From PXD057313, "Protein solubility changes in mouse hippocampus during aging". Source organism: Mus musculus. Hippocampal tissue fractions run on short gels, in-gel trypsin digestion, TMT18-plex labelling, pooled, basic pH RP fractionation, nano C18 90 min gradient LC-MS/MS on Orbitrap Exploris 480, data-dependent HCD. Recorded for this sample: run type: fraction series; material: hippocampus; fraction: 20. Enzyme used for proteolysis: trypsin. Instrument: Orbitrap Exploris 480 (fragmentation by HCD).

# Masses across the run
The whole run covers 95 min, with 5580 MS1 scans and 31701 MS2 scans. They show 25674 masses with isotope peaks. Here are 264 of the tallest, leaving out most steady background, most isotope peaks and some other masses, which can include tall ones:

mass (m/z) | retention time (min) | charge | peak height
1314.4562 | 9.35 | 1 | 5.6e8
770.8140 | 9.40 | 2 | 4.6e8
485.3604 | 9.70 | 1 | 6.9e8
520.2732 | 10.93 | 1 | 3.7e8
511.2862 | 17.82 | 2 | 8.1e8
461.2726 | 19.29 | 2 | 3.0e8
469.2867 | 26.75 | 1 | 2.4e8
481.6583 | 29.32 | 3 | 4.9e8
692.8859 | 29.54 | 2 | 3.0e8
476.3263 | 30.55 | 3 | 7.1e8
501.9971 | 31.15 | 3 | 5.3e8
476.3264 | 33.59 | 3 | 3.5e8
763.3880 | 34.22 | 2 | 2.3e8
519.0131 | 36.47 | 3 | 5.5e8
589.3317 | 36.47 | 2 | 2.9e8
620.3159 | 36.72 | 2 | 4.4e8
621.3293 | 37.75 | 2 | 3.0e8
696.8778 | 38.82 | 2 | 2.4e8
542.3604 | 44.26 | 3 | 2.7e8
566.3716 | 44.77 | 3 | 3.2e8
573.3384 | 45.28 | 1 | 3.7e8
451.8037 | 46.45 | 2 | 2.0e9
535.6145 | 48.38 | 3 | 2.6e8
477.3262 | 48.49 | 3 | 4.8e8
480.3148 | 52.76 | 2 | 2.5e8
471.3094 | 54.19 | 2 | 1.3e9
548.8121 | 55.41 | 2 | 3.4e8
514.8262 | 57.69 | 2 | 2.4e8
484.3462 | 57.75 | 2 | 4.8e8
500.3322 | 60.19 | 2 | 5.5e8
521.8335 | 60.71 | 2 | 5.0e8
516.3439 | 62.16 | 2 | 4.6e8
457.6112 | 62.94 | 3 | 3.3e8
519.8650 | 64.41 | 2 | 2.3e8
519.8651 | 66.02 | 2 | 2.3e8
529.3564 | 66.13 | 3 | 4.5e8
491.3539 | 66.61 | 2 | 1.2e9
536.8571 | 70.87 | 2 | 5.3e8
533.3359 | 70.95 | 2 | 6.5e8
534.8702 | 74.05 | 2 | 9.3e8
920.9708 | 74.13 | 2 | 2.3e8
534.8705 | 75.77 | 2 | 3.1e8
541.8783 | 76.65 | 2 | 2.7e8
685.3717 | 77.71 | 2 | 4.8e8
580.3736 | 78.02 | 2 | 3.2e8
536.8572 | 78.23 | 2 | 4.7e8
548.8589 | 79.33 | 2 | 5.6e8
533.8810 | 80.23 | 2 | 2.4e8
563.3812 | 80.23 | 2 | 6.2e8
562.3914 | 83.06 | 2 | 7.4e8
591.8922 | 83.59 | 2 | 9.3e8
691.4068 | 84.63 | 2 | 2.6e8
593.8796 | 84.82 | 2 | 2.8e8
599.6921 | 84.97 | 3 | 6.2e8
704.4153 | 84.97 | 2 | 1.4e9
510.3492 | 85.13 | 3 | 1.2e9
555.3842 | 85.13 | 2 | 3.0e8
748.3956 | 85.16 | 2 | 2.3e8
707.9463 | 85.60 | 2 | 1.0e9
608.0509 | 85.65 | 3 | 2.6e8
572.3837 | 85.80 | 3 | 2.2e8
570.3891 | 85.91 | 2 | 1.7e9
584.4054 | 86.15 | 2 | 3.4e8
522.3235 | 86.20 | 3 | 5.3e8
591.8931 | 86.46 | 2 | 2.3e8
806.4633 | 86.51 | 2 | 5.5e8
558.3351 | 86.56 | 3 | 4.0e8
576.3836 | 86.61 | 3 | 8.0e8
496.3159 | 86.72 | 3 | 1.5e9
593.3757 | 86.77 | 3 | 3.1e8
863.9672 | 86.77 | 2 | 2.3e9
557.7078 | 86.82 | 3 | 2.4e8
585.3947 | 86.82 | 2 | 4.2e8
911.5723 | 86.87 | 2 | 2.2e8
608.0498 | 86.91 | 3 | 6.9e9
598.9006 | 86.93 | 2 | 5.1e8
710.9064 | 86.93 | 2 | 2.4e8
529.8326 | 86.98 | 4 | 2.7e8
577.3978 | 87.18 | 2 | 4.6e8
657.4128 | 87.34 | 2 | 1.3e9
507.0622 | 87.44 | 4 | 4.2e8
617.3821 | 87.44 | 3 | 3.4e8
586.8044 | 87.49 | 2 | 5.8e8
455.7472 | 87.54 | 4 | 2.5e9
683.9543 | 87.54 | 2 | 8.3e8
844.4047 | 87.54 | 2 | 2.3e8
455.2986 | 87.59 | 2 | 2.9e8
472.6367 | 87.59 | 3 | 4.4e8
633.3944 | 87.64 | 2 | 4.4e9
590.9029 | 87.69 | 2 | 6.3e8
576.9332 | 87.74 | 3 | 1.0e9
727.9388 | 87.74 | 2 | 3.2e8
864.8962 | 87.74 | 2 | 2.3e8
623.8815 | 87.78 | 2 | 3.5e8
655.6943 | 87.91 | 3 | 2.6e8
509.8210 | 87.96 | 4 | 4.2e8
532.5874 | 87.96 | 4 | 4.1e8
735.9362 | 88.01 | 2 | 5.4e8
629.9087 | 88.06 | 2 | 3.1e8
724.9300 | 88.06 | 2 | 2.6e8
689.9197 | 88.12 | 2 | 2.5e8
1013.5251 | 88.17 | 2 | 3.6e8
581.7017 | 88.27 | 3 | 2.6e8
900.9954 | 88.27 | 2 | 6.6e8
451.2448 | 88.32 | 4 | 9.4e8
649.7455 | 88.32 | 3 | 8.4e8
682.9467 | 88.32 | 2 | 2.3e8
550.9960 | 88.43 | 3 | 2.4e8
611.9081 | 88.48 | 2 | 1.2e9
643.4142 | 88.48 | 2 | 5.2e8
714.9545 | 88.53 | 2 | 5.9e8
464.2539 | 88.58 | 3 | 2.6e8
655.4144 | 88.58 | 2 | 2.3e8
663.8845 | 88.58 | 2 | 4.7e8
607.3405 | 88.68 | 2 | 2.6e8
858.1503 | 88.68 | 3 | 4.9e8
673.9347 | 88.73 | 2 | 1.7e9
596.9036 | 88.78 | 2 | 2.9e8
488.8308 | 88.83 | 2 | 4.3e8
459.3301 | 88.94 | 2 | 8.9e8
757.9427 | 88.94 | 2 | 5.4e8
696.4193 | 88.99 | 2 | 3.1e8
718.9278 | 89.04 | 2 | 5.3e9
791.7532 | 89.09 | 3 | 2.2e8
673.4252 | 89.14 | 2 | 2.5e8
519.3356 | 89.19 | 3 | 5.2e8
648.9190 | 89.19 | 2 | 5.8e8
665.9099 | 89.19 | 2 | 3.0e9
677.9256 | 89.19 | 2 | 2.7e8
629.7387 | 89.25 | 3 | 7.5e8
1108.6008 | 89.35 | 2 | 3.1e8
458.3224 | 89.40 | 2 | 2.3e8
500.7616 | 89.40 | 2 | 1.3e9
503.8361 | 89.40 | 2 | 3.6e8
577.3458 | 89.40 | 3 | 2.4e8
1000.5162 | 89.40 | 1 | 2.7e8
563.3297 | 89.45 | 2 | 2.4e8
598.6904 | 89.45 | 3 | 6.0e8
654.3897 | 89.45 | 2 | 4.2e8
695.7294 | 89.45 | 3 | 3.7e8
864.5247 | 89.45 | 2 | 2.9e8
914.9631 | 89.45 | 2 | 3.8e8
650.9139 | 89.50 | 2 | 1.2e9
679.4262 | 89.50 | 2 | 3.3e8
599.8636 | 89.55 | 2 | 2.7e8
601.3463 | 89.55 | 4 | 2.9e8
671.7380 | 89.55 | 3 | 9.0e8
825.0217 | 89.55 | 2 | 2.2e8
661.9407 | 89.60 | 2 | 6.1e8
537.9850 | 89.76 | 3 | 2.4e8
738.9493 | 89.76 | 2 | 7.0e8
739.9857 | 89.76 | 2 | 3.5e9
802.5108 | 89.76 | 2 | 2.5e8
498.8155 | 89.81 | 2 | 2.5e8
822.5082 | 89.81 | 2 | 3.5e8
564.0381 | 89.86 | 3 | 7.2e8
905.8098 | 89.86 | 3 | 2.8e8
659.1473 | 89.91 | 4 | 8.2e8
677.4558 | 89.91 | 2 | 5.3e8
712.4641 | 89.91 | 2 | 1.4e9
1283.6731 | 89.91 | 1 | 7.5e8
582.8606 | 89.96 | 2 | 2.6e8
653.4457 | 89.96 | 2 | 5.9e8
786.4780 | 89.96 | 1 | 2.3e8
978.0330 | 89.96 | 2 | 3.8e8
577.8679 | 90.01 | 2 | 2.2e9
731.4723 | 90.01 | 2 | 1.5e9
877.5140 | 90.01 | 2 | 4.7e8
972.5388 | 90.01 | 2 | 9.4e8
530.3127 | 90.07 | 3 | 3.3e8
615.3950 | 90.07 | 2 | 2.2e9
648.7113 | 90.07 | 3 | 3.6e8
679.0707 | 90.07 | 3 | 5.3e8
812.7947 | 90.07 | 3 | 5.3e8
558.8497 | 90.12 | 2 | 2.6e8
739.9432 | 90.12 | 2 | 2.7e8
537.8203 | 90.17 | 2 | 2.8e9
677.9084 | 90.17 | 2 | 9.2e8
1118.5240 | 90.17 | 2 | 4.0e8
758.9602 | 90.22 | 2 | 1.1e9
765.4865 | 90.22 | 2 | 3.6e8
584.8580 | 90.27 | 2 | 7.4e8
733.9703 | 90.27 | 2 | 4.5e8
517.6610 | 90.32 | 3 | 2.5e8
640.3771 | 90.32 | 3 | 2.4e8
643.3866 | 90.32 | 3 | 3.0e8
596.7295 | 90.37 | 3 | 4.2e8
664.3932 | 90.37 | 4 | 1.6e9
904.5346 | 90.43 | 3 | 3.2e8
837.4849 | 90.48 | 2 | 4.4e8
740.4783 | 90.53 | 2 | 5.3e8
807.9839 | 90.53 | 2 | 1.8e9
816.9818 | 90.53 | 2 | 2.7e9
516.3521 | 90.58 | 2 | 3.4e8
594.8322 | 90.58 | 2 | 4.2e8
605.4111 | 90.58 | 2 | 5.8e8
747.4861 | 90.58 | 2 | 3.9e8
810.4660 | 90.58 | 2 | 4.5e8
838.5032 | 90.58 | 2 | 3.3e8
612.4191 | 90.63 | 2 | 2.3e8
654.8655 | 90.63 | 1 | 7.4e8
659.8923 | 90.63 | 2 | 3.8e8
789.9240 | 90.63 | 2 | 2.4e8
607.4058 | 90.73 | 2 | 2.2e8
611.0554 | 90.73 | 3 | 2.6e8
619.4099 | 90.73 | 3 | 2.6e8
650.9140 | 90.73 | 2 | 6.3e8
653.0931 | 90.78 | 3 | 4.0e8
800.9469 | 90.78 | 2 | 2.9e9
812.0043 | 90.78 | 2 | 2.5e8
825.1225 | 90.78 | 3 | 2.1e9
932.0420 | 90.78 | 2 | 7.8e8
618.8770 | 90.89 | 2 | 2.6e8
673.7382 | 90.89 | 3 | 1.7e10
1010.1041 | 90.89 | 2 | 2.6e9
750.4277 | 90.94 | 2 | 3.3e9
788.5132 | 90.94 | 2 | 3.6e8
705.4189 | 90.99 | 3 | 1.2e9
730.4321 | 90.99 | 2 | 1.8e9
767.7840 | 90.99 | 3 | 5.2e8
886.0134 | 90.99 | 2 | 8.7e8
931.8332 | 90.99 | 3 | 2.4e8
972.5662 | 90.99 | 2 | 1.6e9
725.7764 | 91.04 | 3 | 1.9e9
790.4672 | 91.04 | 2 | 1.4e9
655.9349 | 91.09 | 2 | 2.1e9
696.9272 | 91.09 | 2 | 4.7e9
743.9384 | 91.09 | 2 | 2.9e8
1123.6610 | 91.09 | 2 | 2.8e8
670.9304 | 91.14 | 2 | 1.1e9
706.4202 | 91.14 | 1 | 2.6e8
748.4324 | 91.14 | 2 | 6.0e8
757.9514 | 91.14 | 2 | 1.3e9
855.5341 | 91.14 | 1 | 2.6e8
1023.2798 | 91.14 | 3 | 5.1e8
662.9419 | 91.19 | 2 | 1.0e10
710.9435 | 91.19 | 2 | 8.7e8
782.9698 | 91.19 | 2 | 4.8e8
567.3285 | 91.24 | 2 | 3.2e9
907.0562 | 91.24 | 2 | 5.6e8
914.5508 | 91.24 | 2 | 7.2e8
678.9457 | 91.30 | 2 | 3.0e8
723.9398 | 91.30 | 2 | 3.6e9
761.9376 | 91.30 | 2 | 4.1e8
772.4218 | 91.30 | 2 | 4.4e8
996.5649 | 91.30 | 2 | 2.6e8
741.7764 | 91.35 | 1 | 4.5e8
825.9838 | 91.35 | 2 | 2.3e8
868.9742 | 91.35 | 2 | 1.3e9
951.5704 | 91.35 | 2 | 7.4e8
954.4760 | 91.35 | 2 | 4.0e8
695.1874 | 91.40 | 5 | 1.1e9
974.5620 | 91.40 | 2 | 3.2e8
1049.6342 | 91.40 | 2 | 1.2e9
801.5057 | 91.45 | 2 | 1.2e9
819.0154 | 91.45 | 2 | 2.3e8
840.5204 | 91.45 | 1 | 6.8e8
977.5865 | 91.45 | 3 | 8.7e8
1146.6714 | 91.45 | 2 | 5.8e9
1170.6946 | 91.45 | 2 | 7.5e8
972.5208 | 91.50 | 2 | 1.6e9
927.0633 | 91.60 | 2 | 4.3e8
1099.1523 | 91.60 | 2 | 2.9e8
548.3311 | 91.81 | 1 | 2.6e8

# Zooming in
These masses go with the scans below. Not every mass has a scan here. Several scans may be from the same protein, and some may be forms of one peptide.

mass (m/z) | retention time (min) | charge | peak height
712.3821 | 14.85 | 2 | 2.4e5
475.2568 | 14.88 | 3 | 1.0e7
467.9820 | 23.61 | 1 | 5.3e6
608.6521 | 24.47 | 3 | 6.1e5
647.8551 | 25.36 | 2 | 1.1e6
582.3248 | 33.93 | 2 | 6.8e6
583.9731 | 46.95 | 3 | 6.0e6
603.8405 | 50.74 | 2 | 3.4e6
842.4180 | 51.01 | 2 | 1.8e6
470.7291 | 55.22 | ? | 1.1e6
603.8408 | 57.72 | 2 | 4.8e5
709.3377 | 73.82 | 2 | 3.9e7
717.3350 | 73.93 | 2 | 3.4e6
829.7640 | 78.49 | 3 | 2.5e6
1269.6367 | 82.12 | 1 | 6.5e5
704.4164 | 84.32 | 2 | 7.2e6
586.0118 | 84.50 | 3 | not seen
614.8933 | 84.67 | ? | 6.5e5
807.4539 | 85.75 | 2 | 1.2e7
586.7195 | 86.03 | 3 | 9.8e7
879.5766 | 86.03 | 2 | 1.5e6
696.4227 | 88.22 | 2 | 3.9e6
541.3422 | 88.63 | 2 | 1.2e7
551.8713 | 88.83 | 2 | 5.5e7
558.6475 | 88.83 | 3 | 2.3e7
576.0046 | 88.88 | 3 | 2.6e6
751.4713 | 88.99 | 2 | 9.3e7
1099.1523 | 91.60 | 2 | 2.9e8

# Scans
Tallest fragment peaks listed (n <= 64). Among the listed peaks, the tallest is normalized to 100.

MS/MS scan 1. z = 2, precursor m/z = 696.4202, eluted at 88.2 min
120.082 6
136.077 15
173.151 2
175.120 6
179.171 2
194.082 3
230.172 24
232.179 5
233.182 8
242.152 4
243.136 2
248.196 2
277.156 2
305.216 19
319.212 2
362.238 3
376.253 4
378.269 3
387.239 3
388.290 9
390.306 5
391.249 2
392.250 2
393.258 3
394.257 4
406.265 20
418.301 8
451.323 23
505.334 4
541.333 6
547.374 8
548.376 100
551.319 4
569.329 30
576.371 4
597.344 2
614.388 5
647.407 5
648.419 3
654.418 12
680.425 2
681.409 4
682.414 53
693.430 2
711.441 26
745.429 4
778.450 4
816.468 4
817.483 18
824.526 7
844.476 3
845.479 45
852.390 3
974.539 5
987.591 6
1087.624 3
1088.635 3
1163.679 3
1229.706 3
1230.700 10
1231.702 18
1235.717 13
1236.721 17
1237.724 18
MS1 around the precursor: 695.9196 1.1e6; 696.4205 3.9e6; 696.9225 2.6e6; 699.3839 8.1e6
Possible identities:
* (+304.21)-ISAAMYK(+304.21) (99%)
Protein: Cytoplasmic FMR1-interacting protein 2 (Cyfip2, Q5SQX6)
Annotation: 548.376 = a3, 451.323 = y1, 305.216 = cleaved tag, 136.077 = immonium Y, 418.301 = b1, 647.407 = b4, 390.306 = a1, 614.388 = y2, 974.539 = y6, 816.468 = y4, 505.334 = b2, 778.450 = b5, 576.371 = b3, 745.429 = y3

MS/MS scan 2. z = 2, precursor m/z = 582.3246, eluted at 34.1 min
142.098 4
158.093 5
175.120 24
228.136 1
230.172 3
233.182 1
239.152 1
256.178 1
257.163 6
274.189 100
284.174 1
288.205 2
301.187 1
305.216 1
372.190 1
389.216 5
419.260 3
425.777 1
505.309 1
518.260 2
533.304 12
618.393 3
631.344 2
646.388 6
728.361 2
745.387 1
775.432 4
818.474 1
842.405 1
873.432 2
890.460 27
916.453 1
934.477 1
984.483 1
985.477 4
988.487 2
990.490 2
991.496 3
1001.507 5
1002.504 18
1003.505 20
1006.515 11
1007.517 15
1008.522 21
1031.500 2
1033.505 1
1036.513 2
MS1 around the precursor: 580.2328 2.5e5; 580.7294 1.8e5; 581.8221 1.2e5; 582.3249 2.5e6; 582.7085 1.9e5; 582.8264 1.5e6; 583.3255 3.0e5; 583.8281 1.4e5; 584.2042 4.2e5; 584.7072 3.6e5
Possible identities:
* (+304.21)-NNIEDVR (99%)
Protein: Cyclin-G-associated kinase (Gak, Q99KY4)
Annotation: 274.189 = y2, 890.460 = b5, 175.120 = y1, 533.304 = b2, 257.163 = y2-NH3, 646.388 = b3, 158.093 = y1-NH3, 389.216 = y3, 775.432 = b4, 419.260 = b1, 618.393 = a3, 873.432 = b5-NH3, 728.361 = y6-NH3, 518.260 = y4, 631.344 = y5, 305.216 = cleaved tag, 505.309 = a2, 745.387 = y6, 372.190 = y3-NH3, 228.136 = int. NI, 256.178 = y2-H2O

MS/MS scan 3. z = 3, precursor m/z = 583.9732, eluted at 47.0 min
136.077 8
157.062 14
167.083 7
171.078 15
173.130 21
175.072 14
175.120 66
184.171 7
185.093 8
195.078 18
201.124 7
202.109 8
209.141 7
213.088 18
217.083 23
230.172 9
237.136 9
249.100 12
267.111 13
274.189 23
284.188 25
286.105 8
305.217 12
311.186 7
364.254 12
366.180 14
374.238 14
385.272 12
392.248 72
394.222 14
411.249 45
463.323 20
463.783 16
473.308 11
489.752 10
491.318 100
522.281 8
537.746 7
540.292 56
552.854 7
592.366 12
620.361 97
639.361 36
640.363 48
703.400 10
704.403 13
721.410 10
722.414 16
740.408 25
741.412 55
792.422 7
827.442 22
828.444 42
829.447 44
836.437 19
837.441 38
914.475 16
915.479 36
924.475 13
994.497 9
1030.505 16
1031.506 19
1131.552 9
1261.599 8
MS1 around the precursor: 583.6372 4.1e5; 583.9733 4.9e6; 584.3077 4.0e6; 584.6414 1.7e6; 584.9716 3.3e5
Possible identities:
* (+304.21)-SVETDSSTVEHVR (99%)
Protein: Cytoplasmic FMR1-interacting protein 2 (Cyfip2, Q5SQX6)
Annotation: 491.318 = b2, 620.361 = b3, 392.248 = b1, 175.120 = y1, 540.292 = y4, 411.249 = y3, 639.361 = y5, 740.408 = y6, 217.083 = int. TD, 274.189 = y2, 827.442 = y7, 173.130 = int. TV-CO, 463.323 = a2, 836.437 = b5, 914.475 = y8, 366.180 = int. VEH, 157.062 = int. SS-H2O, 175.072 = int. SS, 394.222 = y3-NH3, 267.111 = int. EH, 592.366 = a3, 364.254 = a1, 305.217 = cleaved tag, 249.100 = int. EH-H2O, 473.308 = b2-H2O, 703.400 = b4-H2O, 721.410 = b4, 237.136 = int. HV, 522.281 = y4-H2O, 209.141 = int. HV-CO, 201.124 = int. TV

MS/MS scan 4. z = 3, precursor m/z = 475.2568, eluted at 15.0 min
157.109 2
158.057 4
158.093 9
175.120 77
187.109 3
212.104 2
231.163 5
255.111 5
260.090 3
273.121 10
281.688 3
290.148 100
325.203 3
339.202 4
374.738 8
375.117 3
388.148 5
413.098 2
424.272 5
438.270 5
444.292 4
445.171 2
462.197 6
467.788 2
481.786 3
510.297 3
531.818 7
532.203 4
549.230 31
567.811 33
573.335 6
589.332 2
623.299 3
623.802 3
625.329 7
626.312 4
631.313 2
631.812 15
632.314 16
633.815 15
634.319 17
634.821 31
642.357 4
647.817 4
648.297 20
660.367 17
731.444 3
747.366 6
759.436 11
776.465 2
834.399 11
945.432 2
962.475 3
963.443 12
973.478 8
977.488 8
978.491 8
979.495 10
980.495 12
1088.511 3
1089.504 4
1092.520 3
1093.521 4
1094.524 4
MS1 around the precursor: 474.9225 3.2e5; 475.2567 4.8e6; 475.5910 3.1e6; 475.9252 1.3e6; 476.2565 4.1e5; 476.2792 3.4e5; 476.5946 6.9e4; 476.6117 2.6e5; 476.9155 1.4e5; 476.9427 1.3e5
Possible identities:
* (+304.21)-RESVVSGDDR (99%)
Protein: Microtubule-associated protein 1B (Map1b, P14873)
Annotation: 290.148 = y2, 175.120 = y1, 567.811 = b8 2+, 549.230 = y5, 648.297 = y6, 660.367 = b3-NH3, 963.443 = y9, 759.436 = b4-NH3, 834.399 = y8, 273.121 = y2-NH3, 158.093 = y1-NH3, 625.329 = b9 2+, 462.197 = y4, 573.335 = b2-NH3, 747.366 = y7, 231.163 = b1 2+, 388.148 = y3-NH3, 438.270 = b5 2+, 339.202 = b3 2+, 532.203 = y5-NH3, 375.117 = int. SGDD, 187.109 = int. SV, 481.786 = b6 2+, 510.297 = b7 2+, 260.090 = int. SGD, 157.109 = y1-H2O, 945.432 = y9-H2O, 776.465 = b4, 445.171 = y4-NH3

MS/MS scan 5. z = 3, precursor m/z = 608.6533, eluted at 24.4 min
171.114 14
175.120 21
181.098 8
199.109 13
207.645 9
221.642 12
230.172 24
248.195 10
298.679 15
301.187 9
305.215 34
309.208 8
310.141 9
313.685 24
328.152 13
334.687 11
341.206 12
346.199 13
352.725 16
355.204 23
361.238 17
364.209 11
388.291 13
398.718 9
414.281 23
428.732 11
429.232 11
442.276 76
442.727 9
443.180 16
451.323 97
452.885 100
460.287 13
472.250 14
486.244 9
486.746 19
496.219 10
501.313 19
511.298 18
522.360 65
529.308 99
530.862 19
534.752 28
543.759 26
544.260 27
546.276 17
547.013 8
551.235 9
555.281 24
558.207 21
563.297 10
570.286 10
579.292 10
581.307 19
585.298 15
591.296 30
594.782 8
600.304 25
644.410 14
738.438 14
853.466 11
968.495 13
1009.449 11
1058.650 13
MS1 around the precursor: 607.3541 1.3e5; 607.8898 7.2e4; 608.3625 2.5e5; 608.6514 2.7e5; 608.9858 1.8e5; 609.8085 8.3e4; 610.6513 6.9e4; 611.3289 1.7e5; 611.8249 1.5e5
Possible identities:
* (+304.21)-HSPTEDDESAK(+304.21) (99%)
Protein: Microtubule-associated protein 1B (Map1b, P14873)
Annotation: 529.308 = b2, 451.323 = y1, 442.276 = b1, 522.360 = y2, 305.215 = cleaved tag, 534.752 = b7-H2O 2+, 544.260 = b7 2+ isotope, 543.759 = b7 2+, 313.685 = b3 2+, 414.281 = a1, 355.204 = b4-H2O 2+, 558.207 = int. PTEDD, 501.313 = a2, 511.298 = b2-H2O, 443.180 = int. PTED, 171.114 = int. PT-CO, 738.438 = y4, 328.152 = int. PTE, 199.109 = int. PT, 968.495 = y6, 221.642 = b1 2+, 429.232 = b5 2+ isotope, 853.466 = y5, 364.209 = b4 2+, 428.732 = b5 2+, 486.244 = b6 2+, 310.141 = int. PTE-H2O, 181.098 = int. PT-H2O

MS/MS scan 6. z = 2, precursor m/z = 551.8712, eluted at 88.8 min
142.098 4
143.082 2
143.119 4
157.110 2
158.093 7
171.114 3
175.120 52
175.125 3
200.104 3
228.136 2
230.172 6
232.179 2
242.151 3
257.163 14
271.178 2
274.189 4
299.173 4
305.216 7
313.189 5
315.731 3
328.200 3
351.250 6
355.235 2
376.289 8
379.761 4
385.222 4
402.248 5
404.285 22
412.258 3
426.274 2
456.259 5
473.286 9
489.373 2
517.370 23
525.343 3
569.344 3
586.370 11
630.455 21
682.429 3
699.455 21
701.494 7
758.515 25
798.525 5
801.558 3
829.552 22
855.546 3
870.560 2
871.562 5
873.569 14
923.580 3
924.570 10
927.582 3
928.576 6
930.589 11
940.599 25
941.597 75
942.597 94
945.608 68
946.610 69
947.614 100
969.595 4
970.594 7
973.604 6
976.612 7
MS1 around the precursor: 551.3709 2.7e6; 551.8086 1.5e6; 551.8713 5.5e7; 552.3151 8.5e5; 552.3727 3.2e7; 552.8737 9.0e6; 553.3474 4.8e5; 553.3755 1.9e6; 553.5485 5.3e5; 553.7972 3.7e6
Possible identities:
* (+304.21)-VLLAGAVR (99%)
Protein: Phosphatidylinositol-3-phosphate phosphatase MTMR1 (Mtmr1, Q9Z2C4)
Annotation: 175.120 = y1, 758.515 = b5, 517.370 = b2, 404.285 = b1, 829.552 = b6, 630.455 = b3, 699.455 = y7, 257.163 = y2-NH3, 586.370 = y6, 473.286 = y5, 376.289 = a1, 158.093 = y1-NH3, 305.216 = cleaved tag, 701.494 = b4, 456.259 = y5-NH3, 313.189 = int. LAGA, 402.248 = y4, 385.222 = y4-NH3, 299.173 = int. AGAV, 274.189 = y2, 801.558 = a6, 569.344 = y6-NH3, 682.429 = y7-NH3, 242.151 = int. LAG, 200.104 = int. AGA, 328.200 = y3-NH3, 157.110 = y1-H2O, 228.136 = int. GAV, 355.235 = int. LLAG, 489.373 = a2

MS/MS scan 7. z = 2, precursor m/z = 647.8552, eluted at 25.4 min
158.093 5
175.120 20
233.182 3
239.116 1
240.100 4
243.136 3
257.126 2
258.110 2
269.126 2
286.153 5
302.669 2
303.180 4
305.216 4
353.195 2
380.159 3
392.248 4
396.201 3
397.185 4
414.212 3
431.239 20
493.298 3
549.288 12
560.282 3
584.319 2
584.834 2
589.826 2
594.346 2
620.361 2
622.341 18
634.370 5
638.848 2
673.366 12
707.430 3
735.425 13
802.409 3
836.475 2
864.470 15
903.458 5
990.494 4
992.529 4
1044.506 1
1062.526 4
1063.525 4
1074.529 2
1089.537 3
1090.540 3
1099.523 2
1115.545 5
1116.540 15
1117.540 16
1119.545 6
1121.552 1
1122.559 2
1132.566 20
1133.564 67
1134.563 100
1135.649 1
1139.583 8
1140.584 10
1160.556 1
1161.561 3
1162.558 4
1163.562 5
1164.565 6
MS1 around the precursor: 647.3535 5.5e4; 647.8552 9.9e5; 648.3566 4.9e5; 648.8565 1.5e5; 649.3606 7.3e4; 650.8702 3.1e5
Possible identities:
* (+304.21)-STELEQQR (99%)
Protein: Rootletin (Crocc, Q8CJ40)
Annotation: 175.120 = y1, 431.239 = y3, 622.341 = b3, 864.470 = b5, 735.425 = b4, 673.366 = y5, 903.458 = y7, 286.153 = y2-NH3, 158.093 = y1-NH3, 992.529 = b6, 392.248 = b1, 305.216 = cleaved tag, 303.180 = y2, 414.212 = y3-NH3, 560.282 = y4, 493.298 = b2, 707.430 = a4, 802.409 = y6, 594.346 = a3, 836.475 = a5, 638.848 = parent-H2O 2+

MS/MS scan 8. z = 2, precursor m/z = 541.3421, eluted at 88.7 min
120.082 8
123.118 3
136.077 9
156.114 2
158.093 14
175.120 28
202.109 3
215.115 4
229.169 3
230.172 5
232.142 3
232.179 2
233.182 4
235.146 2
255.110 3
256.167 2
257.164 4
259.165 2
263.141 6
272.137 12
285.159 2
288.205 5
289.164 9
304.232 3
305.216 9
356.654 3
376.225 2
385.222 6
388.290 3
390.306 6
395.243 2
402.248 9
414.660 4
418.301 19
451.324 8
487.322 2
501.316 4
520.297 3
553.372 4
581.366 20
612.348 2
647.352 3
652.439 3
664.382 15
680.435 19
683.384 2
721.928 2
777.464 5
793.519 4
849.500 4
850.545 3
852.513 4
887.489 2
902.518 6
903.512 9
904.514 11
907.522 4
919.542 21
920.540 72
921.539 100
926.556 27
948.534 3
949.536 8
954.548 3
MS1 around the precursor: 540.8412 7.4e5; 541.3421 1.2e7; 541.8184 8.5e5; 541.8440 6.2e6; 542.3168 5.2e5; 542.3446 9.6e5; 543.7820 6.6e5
Possible identities:
* (+304.21)-IYVLGGR (50%)
* (+304.21)-LYVIGGR (50%)
Leucine and isoleucine cannot be told apart here.
Protein: Kelch domain-containing protein 8A (Klhdc8a, Q91XA8) (or a close relative)
Annotation, assuming the first: 175.120 = y1, 581.366 = b2, 418.301 = b1, 680.435 = b3, 664.382 = y6, 158.093 = y1-NH3, 272.137 = y3-NH3, 136.077 = immonium Y, 305.216 = cleaved tag, 402.248 = y4, 289.164 = y3, 390.306 = a1, 385.222 = y4-NH3, 793.519 = b4, 501.316 = y5, 553.372 = a2, 215.115 = y2-NH3, 647.352 = y6-NH3, 232.142 = y2, 652.439 = a3, 850.545 = b5, 376.225 = int. YVL

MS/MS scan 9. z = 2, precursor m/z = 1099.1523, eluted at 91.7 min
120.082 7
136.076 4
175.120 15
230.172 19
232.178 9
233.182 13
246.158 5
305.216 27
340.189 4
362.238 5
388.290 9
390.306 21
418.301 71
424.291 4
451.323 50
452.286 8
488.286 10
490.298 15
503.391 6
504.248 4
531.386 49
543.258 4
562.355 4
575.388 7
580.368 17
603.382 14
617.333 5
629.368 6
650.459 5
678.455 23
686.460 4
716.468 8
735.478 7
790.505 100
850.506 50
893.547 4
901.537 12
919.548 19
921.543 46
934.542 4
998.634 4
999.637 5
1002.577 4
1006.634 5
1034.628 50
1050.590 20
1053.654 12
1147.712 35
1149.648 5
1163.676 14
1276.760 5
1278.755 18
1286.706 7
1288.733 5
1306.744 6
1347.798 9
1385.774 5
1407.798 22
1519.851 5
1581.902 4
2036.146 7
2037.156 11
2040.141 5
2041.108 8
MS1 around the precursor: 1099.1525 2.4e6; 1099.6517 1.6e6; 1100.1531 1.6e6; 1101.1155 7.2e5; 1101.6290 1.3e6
Possible identities:
* (+304.21)-LIFGDALLMEPLEK(+304.21) (99%)
Protein: 1-phosphatidylinositol 4,5-bisphosphate phosphodiesterase beta-1 (Plcb1, Q9Z1B3)
Annotation: 790.505 = y4, 418.301 = b1, 1034.628 = b7, 451.323 = y1, 850.506 = b5, 531.386 = b2, 921.543 = b6, 1147.712 = b8, 305.216 = cleaved tag, 678.455 = b3, 1407.798 = b10, 390.306 = a1, 1050.590 = y6, 919.548 = y5, 1278.755 = b9, 580.368 = y2, 1163.676 = y7, 901.537 = y5-H2O, 1347.798 = y9, 735.478 = b4, 120.082 = immonium F, 503.391 = a2, 1006.634 = a7, 650.459 = a3, 1519.851 = y11, 1276.760 = y8, 562.355 = y2-H2O, 893.547 = a6, 340.189 = int. EPL

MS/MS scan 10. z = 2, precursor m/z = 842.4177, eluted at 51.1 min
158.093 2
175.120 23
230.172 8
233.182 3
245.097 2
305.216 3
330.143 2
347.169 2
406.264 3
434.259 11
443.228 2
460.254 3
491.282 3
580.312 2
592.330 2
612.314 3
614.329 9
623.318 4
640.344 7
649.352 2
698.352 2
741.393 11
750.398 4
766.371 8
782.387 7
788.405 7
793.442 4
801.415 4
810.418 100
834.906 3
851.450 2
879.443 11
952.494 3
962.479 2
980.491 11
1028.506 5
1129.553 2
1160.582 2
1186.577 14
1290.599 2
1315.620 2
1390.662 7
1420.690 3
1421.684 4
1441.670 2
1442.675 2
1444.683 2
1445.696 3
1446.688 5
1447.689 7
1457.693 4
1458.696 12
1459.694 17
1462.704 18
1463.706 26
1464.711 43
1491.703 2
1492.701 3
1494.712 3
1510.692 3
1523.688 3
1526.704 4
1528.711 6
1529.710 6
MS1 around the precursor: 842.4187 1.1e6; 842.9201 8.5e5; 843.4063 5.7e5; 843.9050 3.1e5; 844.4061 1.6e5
Possible identities:
* (+304.21)-EGTGTETPM(+15.99)IGDR (99%)
Protein: Peptidyl-prolyl cis-trans isomerase FKBP4 (Fkbp4, P30416)
Annotation: 810.418 = parent-CH4SO 2+, 175.120 = y1, 1186.577 = y12-CH4SO, 741.393 = y7-CH4SO, 980.491 = b7, 434.259 = b1, 879.443 = b6, 640.344 = y6-CH4SO, 1028.506 = y10-CH4SO, 750.398 = b5, 460.254 = y4, 952.494 = a7, 406.264 = a1, 1492.701 = b12-H2O isotope, 305.216 = cleaved tag, 491.282 = b2, 592.330 = b3, 962.479 = b7-H2O, 1129.553 = y11-CH4SO, 347.169 = y3, 1491.703 = b12-H2O, 649.352 = b4, 330.143 = y3-NH3, 443.228 = y4-NH3, 1160.582 = b9-CH4SO, 851.450 = a6, 158.093 = y1-NH3

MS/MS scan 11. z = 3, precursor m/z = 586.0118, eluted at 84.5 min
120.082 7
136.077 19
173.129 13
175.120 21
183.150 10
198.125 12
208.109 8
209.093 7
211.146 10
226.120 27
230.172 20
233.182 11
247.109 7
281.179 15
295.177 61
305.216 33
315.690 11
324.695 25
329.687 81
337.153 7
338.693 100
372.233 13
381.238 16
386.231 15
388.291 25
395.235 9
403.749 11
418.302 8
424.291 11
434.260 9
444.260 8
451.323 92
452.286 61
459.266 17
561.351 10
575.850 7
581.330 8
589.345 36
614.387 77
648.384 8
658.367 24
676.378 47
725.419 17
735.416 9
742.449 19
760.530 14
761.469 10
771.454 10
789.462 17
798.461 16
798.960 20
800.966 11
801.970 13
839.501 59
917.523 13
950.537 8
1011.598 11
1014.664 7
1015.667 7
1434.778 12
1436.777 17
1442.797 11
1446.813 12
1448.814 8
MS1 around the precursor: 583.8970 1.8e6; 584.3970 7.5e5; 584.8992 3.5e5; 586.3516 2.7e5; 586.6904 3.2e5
Possible identities:
* (+304.21)-FHSIQPQYK(+304.21) (99%)
Protein: Double-stranded RNA-binding protein Staufen homolog 2 (Stau2, Q8CJ67)
Annotation: 338.693 = b3 2+, 451.323 = y1, 329.687 = b3-H2O 2+, 614.387 = y2, 452.286 = b1, 295.177 = b2 2+, 839.501 = y4, 676.378 = b3, 589.345 = b2, 305.216 = cleaved tag, 226.120 = int. QP, 658.367 = b3-H2O, 136.077 = immonium Y, 742.449 = y3, 789.462 = b4, 459.266 = b5 2+, 725.419 = y3-NH3, 386.231 = b4-H2O 2+, 917.523 = b5, 198.125 = int. QP-CO, 424.291 = a1, 561.351 = a2, 771.454 = b4-H2O, 761.469 = a4, 395.235 = b4 2+, 950.537 = y5-NH3, 648.384 = a3, 120.082 = immonium F

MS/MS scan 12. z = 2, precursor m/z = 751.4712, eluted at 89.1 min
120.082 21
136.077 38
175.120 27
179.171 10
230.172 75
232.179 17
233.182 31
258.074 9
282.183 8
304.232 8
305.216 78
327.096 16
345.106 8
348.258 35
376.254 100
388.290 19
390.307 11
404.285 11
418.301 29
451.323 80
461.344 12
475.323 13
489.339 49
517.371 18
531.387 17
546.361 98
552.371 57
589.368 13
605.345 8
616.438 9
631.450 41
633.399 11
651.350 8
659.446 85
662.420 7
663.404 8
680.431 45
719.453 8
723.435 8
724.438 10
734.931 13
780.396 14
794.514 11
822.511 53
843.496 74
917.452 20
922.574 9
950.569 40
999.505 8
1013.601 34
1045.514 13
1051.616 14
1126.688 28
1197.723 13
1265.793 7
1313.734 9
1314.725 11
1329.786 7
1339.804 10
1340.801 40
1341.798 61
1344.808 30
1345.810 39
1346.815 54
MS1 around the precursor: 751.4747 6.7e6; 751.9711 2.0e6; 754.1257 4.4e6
Possible identities:
* (+304.21)-ALGIYQTK(+304.21) (99%)
Protein: Kinesin light chain 1 (Klc1, O88447)
Annotation: 376.254 = b1, 546.361 = b3, 659.446 = b4, 451.323 = y1, 305.216 = cleaved tag, 843.496 = y4, 552.371 = y2, 822.511 = b5, 489.339 = b2, 680.431 = y3, 631.450 = a4, 950.569 = b6, 136.077 = immonium Y, 348.258 = a1, 1013.601 = y6, 1126.688 = y7, 1051.616 = b7, 461.344 = a2, 794.514 = a5, 922.574 = a6, 663.404 = y3-NH3, 662.420 = y3-H2O

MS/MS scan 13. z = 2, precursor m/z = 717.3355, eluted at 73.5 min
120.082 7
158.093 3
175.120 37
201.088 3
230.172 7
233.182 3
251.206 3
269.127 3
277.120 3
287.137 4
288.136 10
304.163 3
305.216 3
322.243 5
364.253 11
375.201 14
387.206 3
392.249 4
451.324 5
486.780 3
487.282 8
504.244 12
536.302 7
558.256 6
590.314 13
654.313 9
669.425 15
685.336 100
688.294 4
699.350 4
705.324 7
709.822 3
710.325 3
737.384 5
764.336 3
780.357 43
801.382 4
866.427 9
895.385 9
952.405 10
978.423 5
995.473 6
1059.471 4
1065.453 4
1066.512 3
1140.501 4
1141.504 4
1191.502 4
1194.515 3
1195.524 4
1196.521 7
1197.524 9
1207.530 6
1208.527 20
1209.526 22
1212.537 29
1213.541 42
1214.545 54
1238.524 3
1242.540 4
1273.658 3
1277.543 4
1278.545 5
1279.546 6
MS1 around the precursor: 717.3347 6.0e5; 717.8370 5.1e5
Possible identities:
* (+304.21)-SM(+15.99)DFEEAER (99%)
Protein: Thioredoxin-like protein 1 (Txnl1, Q8CDN6)
Annotation: 685.336 = parent-CH4SO 2+, 780.357 = y6, 175.120 = y1, 375.201 = y3, 590.314 = b3-CH4SO, 504.244 = y4, 364.253 = a1, 866.427 = b5-CH4SO, 895.385 = y7, 654.313 = b3, 120.082 = immonium F, 995.473 = b6-CH4SO, 737.384 = b4-CH4SO, 978.423 = y8-CH4SO, 1059.471 = b6, 801.382 = b4, 392.249 = b1, 287.137 = y2-NH3, 158.093 = y1-NH3, 1066.512 = b7-CH4SO, 305.216 = cleaved tag, 304.163 = y2

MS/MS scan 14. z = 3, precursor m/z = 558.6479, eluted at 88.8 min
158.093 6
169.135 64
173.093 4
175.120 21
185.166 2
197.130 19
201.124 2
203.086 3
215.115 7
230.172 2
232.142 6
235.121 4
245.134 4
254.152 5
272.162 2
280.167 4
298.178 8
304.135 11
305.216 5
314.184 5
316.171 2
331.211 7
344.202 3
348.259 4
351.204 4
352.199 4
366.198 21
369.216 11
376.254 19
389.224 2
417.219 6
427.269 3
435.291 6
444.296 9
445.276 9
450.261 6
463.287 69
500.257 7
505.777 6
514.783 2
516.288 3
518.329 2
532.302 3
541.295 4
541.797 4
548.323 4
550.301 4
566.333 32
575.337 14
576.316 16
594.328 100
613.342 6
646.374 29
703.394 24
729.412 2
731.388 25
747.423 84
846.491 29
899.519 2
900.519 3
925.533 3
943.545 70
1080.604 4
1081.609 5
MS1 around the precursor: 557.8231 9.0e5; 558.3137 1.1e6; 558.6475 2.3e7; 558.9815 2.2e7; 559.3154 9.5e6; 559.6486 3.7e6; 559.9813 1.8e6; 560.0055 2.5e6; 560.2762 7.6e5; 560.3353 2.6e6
Possible identities:
* (+304.21)-ASMHPVTAMLVGR (99%)
Protein: Leukotriene A-4 hydrolase (Lta4h, P24527)
Annotation: 594.328 = b3, 747.423 = y7, 943.545 = y9, 463.287 = b2, 169.135 = int. PV-CO, 566.333 = a3, 646.374 = y6, 846.491 = y8, 731.388 = b4, 703.394 = a4, 366.198 = b4 2+, 175.120 = y1, 376.254 = b1, 197.130 = int. PV, 576.316 = b3-H2O, 575.337 = y5, 369.216 = int. PVTA, 304.135 = int. TAM, 444.296 = y4, 445.276 = b2-H2O, 298.178 = int. PVT, 331.211 = y3, 215.115 = y2-NH3, 500.257 = int. PVTAM, 232.142 = y2, 417.219 = int. TAML, 158.093 = y1-NH3, 505.777 = b7-H2O 2+, 435.291 = a2, 613.342 = int. PVTAML, 305.216 = cleaved tag, 314.184 = y3-NH3, 254.152 = int. VTA-H2O, 1081.609 = y10 isotope, 280.167 = int. PVT-H2O, 550.301 = b8 2+, 541.797 = b8-H2O 2+ isotope, 235.121 = int. HP, 348.259 = a1, 541.295 = b8-H2O 2+, 245.134 = int. ML, 173.093 = int. TA, 1080.604 = y10, 203.086 = int. AM, 344.202 = int. MLV, 925.533 = y9-H2O, 427.269 = y4-NH3, 729.412 = y7-H2O, 316.171 = int. AML, 201.124 = int. VT, 514.783 = b7 2+, 272.162 = int. VTA

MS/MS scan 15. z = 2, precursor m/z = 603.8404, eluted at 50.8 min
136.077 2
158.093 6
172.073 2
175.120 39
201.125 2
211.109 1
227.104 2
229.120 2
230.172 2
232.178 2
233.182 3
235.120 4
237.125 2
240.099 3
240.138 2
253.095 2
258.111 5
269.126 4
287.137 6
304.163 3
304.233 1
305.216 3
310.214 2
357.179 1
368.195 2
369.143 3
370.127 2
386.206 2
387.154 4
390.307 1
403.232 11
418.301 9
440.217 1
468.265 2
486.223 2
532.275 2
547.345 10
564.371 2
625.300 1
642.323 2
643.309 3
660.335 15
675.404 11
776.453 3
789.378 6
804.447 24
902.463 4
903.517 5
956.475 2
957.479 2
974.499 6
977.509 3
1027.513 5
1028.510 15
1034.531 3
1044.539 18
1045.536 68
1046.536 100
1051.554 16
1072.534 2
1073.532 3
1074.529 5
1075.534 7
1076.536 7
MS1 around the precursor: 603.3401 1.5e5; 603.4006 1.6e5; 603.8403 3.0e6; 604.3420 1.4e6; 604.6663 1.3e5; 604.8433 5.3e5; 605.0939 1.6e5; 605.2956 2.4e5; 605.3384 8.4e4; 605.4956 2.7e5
Possible identities:
* (+304.21)-LEQEVER (99%)
Protein: Rootletin (Crocc, Q8CJ40) (or a close relative)
Annotation: 175.120 = y1, 804.447 = b4, 660.335 = y5, 403.232 = y3, 675.404 = b3, 547.345 = b2, 418.301 = b1, 158.093 = y1-NH3, 287.137 = y2-NH3, 789.378 = y6, 903.517 = b5, 387.154 = int. EQE, 304.163 = y2, 305.216 = cleaved tag, 776.453 = a4, 369.143 = int. EQE-H2O, 643.309 = y5-NH3, 386.206 = y3-NH3, 532.275 = y4, 642.323 = y5-H2O, 486.223 = int. EQEV, 390.307 = a1, 357.179 = int. QEV

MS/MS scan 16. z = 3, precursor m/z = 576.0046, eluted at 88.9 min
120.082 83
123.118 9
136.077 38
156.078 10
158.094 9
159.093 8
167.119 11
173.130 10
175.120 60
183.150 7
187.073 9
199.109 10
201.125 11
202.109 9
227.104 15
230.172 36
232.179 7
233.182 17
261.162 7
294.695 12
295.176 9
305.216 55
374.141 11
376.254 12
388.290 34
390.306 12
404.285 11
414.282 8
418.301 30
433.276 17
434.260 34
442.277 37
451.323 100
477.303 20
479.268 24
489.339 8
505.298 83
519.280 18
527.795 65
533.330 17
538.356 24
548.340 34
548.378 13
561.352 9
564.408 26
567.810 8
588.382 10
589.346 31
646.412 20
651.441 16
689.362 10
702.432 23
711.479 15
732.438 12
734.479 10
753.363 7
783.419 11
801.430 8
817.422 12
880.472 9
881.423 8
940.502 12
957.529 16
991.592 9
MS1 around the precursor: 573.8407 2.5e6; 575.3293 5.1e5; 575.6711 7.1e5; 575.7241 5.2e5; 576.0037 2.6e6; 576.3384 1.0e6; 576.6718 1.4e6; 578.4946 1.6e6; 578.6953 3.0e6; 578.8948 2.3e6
Possible identities:
* (+304.21)-HFLPEM(+15.99)LSK(+304.21) (60%)
Protein: Eukaryotic translation initiation factor 4 gamma 2 (Eif4g2, Q62448), if the peptide is right
Annotation: 451.323 = y1, 120.082 = immonium F, 305.216 = cleaved tag, 442.277 = b1, 589.346 = b2, 538.356 = y2, 702.432 = b3, 651.441 = y3, 374.141 = int. PEM(+15.99), 734.479 = y4-CH4SO, 561.352 = a2, 295.176 = b2 2+, 414.282 = a1

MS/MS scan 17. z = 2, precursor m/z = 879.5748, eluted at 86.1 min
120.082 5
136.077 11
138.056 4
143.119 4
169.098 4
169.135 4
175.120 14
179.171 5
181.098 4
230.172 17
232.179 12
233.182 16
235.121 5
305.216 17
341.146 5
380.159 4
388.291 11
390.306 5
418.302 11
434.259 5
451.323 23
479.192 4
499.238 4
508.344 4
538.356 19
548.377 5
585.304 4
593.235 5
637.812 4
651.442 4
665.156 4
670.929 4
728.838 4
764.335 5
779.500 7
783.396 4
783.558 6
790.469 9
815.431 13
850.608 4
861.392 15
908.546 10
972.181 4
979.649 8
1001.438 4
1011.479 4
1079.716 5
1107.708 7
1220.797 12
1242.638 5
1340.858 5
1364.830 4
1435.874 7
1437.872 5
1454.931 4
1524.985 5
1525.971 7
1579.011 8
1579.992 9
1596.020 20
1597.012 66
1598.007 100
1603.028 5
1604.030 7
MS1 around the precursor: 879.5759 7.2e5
Possible identities:
* (+304.21)-LK(+304.21)EQLSK(+304.21) (90%)
* (+304.21)-IK(+304.21)EQLSK(+304.21) (10%)
Leucine and isoleucine cannot be told apart here.
Protein: Nesprin-1 (Syne1, Q6ZWR6) (or a close relative)
Annotation, assuming the first: 451.323 = y1, 538.356 = y2, 305.216 = cleaved tag, 1220.797 = b5, 418.302 = b1, 908.546 = y5, 979.649 = b3, 779.500 = y4, 1107.708 = b4, 390.306 = a1, 1340.858 = y6, 1079.716 = a4, 651.442 = y3, 670.929 = y6 2+, 850.608 = b2

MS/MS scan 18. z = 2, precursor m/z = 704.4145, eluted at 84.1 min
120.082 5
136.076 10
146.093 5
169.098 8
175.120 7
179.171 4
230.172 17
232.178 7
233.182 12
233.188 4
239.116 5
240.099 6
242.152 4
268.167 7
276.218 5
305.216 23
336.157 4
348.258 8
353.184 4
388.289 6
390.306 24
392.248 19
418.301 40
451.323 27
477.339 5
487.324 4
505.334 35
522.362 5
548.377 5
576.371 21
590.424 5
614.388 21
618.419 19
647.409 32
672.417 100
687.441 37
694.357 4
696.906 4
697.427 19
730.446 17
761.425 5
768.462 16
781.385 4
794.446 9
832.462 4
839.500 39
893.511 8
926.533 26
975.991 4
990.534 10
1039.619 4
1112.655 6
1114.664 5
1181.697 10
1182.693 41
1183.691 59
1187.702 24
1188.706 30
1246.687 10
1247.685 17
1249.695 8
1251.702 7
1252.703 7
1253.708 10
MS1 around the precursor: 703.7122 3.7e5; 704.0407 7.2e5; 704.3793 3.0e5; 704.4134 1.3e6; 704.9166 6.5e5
Relative to scan 1, this peptide measures about 15.99 Da heavier. Shared peaks include that scan's b1, b2, b3, b4, y1 and y2. Shifted by that mass: that scan's b5 to 794.446, y3 to 761.425, y4 to 832.462, y6 to 990.534.
Possible identities:
* (+304.21)-ISAAM(+15.99)YK(+304.21) (99%)
Protein: Cytoplasmic FMR1-interacting protein 2 (Cyfip2, Q5SQX6)
Annotation: 672.417 = parent-CH4SO 2+, 418.301 = b1, 839.500 = y5-CH4SO, 505.334 = b2, 647.409 = b4, 451.323 = y1, 926.533 = y6-CH4SO, 390.306 = a1, 305.216 = cleaved tag, 576.371 = b3, 614.388 = y2, 697.427 = y3-CH4SO, 730.446 = b5-CH4SO, 768.462 = y4-CH4SO, 136.076 = immonium Y, 990.534 = y6, 794.446 = b5, 893.511 = b6-CH4SO, 548.377 = a3, 477.339 = a2, 761.425 = y3, 487.324 = b2-H2O, 832.462 = y4

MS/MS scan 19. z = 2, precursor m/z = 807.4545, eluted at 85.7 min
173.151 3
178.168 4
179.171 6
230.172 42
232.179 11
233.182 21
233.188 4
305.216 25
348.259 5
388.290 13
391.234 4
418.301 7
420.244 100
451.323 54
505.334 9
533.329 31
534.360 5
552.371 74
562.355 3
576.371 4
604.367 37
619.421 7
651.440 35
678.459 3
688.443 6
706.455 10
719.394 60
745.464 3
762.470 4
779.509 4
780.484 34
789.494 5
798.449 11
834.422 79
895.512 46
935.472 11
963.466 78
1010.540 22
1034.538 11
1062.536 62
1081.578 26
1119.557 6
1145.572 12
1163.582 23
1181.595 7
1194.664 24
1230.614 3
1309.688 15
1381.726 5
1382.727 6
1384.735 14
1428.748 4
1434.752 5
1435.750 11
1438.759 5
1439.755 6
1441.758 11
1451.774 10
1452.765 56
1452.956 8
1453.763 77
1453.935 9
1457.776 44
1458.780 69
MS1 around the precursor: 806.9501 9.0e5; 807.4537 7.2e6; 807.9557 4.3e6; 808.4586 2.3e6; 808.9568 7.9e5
Possible identities:
* (+304.21)-DIADDEVTK(+304.21) (99%)
Protein: Nesprin-1 (Syne1, Q6ZWR6)
Annotation: 420.244 = b1, 834.422 = b5, 963.466 = b6, 552.371 = y2, 1062.536 = b7, 719.394 = b4, 451.323 = y1, 895.512 = y5, 604.367 = b3, 651.440 = y3, 780.484 = y4, 533.329 = b2, 1081.578 = y7, 305.216 = cleaved tag, 1194.664 = y8, 1163.582 = b8, 1010.540 = y6, 1145.572 = b8-H2O, 798.449 = parent-H2O 2+, 935.472 = a6, 1034.538 = a7, 505.334 = a2, 534.360 = y2-H2O, 762.470 = y4-H2O, 576.371 = a3

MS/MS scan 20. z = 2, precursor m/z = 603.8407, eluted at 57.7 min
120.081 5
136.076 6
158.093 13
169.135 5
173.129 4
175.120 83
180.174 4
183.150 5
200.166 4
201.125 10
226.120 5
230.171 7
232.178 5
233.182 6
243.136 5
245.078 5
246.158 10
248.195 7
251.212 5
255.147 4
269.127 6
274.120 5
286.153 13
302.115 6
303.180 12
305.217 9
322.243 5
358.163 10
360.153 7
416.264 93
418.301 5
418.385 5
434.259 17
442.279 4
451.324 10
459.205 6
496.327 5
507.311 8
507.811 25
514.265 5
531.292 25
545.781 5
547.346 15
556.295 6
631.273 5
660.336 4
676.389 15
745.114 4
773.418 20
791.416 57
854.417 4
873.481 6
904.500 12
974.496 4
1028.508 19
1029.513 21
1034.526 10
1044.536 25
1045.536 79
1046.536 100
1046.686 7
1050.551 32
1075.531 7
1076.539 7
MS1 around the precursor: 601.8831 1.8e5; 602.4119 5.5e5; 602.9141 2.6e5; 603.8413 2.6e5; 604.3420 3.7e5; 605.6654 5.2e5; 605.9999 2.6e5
Possible identities:
* (+304.21)-EIEDLQR (99%)
Protein: Unconventional myosin-X (Myo10, F8VQB6)
Annotation: 416.264 = y3, 175.120 = y1, 791.416 = b4, 531.292 = y4, 773.418 = y6, 434.259 = b1, 547.346 = b2, 676.389 = b3, 286.153 = y2-NH3, 158.093 = y1-NH3, 303.180 = y2, 904.500 = b5, 358.163 = int. IED, 305.217 = cleaved tag, 243.136 = int. IE, 514.265 = y4-NH3, 245.078 = int. ED, 660.336 = y5

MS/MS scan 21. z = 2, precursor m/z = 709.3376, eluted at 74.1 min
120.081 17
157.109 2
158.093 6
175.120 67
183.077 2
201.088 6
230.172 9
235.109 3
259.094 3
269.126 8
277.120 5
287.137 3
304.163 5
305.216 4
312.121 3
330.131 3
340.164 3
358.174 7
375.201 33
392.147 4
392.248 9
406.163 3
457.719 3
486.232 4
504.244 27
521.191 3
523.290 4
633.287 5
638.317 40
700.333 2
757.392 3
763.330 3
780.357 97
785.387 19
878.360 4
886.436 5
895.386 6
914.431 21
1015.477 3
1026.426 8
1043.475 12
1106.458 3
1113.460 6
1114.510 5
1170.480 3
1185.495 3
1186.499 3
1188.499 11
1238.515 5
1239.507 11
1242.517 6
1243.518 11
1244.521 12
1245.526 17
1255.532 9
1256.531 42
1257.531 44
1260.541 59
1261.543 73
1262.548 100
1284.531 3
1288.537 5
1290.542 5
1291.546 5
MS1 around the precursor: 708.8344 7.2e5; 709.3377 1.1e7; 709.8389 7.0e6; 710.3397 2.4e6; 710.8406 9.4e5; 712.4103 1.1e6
Against scan 13, the neutral mass is about 16.00 Da lighter. The peaks in common include that scan's b1, y1, y2, y3, y4, y6 and y7. Shifted by that mass: that scan's b3 to 638.317, b4 to 785.387, b6 to 1043.475.
Possible identities:
* (+304.21)-SMDFEEAER (99%)
Protein: Thioredoxin-like protein 1 (Txnl1, Q8CDN6)
Annotation: 780.357 = y6, 175.120 = y1, 638.317 = b3, 375.201 = y3, 504.244 = y4, 914.431 = b5, 785.387 = b4, 120.081 = immonium F, 1043.475 = b6, 392.248 = b1, 1026.426 = y8, 358.174 = y3-NH3, 158.093 = y1-NH3, 895.386 = y7, 201.088 = int. EA, 633.287 = y5, 277.120 = int. FE, 1114.510 = b7, 886.436 = a5, 304.163 = y2, 392.147 = int. DFE, 305.216 = cleaved tag, 523.290 = b2, 878.360 = y7-NH3, 486.232 = y4-H2O, 287.137 = y2-NH3, 406.163 = int. FEE, 757.392 = a4, 259.094 = int. EE, 1015.477 = a6, 312.121 = int. EEA-H2O, 763.330 = y6-NH3, 521.191 = int. DFEE, 330.131 = int. EEA, 700.333 = parent-H2O 2+, 183.077 = int. EA-H2O, 157.109 = y1-H2O

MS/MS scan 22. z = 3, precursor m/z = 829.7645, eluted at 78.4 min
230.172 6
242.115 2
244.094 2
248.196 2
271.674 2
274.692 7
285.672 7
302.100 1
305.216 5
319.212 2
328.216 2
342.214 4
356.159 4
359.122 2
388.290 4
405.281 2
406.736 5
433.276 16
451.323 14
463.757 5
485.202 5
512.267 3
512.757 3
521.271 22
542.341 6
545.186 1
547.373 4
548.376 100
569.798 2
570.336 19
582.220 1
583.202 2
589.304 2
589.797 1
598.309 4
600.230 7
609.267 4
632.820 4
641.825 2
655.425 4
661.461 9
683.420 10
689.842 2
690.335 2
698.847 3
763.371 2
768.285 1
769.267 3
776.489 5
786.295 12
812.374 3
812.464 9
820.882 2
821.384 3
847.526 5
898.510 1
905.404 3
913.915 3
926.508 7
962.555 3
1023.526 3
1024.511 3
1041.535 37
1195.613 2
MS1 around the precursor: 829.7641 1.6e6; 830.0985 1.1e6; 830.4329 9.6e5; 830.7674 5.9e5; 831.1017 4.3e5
Possible identities:
* (+304.21)-QHLENDPGSNEDADIPK(+304.21) (99%)
Protein: Thioredoxin-like protein 1 (Txnl1, Q8CDN6)
Annotation: 548.376 = y2, 1041.535 = b6, 521.271 = b6 2+, 570.336 = b2, 433.276 = b1, 451.323 = y1, 683.420 = b3, 812.464 = b4, 661.461 = y3, 600.230 = int. PGSNED, 274.692 = y2 2+, 285.672 = b2 2+, 926.508 = b5, 542.341 = a2, 406.736 = b4 2+, 776.489 = y4, 485.202 = int. PGSNE, 847.526 = y5, 305.216 = cleaved tag, 463.757 = b5 2+, 598.309 = b8 2+, 342.214 = b3 2+, 632.820 = b9-H2O 2+, 655.425 = a3, 356.159 = int. PGSN, 962.555 = y6, 512.267 = b6-H2O 2+, 1024.511 = b6-NH3, 512.757 = b6-NH3 2+, 698.847 = b10 2+, 1023.526 = b6-H2O, 913.915 = b14 2+, 821.384 = b12 2+ isotope, 812.374 = b12-NH3 2+, 905.404 = b14-NH3 2+, 569.798 = b7 2+, 242.115 = int. PGS, 820.882 = b12 2+, 405.281 = a1, 763.371 = b11 2+, 690.335 = b10-NH3 2+, 641.825 = b9 2+, 244.094 = int. EN, 689.842 = b10-H2O 2+, 1195.613 = b8, 359.122 = int. END, 589.304 = b8-H2O 2+, 589.797 = b8-NH3 2+, 302.100 = int. DAD, 898.510 = a5

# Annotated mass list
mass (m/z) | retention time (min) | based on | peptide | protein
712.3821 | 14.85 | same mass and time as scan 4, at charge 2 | (+304.21)-RESVVSGDDR | Map1b
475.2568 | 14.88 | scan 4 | (+304.21)-RESVVSGDDR | Map1b
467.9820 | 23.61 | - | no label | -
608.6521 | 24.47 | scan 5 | (+304.21)-HSPTEDDESAK(+304.21) | Map1b
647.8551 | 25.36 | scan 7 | (+304.21)-STELEQQR | Crocc
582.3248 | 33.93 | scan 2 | (+304.21)-NNIEDVR | Gak
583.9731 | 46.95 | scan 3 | (+304.21)-SVETDSSTVEHVR | Cyfip2
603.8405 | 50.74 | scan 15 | (+304.21)-LEQEVER | Crocc (or a close relative)
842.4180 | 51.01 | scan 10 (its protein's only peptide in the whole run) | (+304.21)-EGTGTETPM(+15.99)IGDR | Fkbp4 (rests on one peptide)
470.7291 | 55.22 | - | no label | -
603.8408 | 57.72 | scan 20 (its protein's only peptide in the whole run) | (+304.21)-EIEDLQR | Myo10 (rests on one peptide)
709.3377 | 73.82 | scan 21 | (+304.21)-SMDFEEAER | Txnl1
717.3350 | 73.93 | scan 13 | (+304.21)-SM(+15.99)DFEEAER | Txnl1
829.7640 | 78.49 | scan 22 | (+304.21)-QHLENDPGSNEDADIPK(+304.21) | Txnl1
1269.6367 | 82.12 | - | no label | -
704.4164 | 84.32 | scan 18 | (+304.21)-ISAAM(+15.99)YK(+304.21) | Cyfip2
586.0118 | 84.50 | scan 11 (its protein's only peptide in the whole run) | (+304.21)-FHSIQPQYK(+304.21) | Stau2 (rests on one peptide)
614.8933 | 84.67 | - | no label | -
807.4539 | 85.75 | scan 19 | (+304.21)-DIADDEVTK(+304.21) | Syne1
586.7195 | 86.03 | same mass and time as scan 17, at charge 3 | (+304.21)-LK(+304.21)EQLSK(+304.21) | Syne1 (or a close relative)
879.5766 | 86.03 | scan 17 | (+304.21)-LK(+304.21)EQLSK(+304.21) | Syne1 (or a close relative)
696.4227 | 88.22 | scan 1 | (+304.21)-ISAAMYK(+304.21) | Cyfip2
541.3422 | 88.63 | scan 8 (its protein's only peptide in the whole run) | (+304.21)-IYVLGGR (I or L uncertain) | Klhdc8a (or a close relative) (rests on one peptide)
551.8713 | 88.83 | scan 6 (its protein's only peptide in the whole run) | (+304.21)-VLLAGAVR | Mtmr1 (rests on one peptide)
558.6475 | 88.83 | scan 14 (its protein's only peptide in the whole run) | (+304.21)-ASMHPVTAMLVGR | Lta4h (rests on one peptide)
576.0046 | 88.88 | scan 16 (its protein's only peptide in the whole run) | (+304.21)-HFLPEM(+15.99)LSK(+304.21) (uncertain) | Eif4g2, if the peptide is right (rests on one peptide)
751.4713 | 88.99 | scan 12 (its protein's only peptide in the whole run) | (+304.21)-ALGIYQTK(+304.21) | Klc1 (rests on one peptide)
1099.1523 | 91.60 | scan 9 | (+304.21)-LIFGDALLMEPLEK(+304.21) | Plcb1

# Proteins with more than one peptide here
- Scans 1, 3 and 18: 2 peptides of Cytoplasmic FMR1-interacting protein 2 (Cyfip2, Q5SQX6). These scans cover residues 771-777 and 1227-1239 of its 1253 residues.
- Scans 4 and 5: 2 peptides of Microtubule-associated protein 1B (Map1b, P14873). These scans cover residues 966-976 and 987-996 of its 2464 residues.
- Scans 7 and 15: 2 peptides of Rootletin (Crocc, Q8CJ40). These scans cover residues 200-207 and 796-802 of its 2009 residues. 1 of the peptides could also come from a close relative.
- Scans 13, 21 and 22: 2 peptides of Thioredoxin-like protein 1 (Txnl1, Q8CDN6). These scans cover residues 105-121 and 203-211 of its 289 residues.
- Scans 17 and 19: 2 peptides of Nesprin-1 (Syne1, Q6ZWR6). These scans cover residues 792-798 and 7276-7284 of its 8799 residues. 1 of the peptides could also come from a close relative.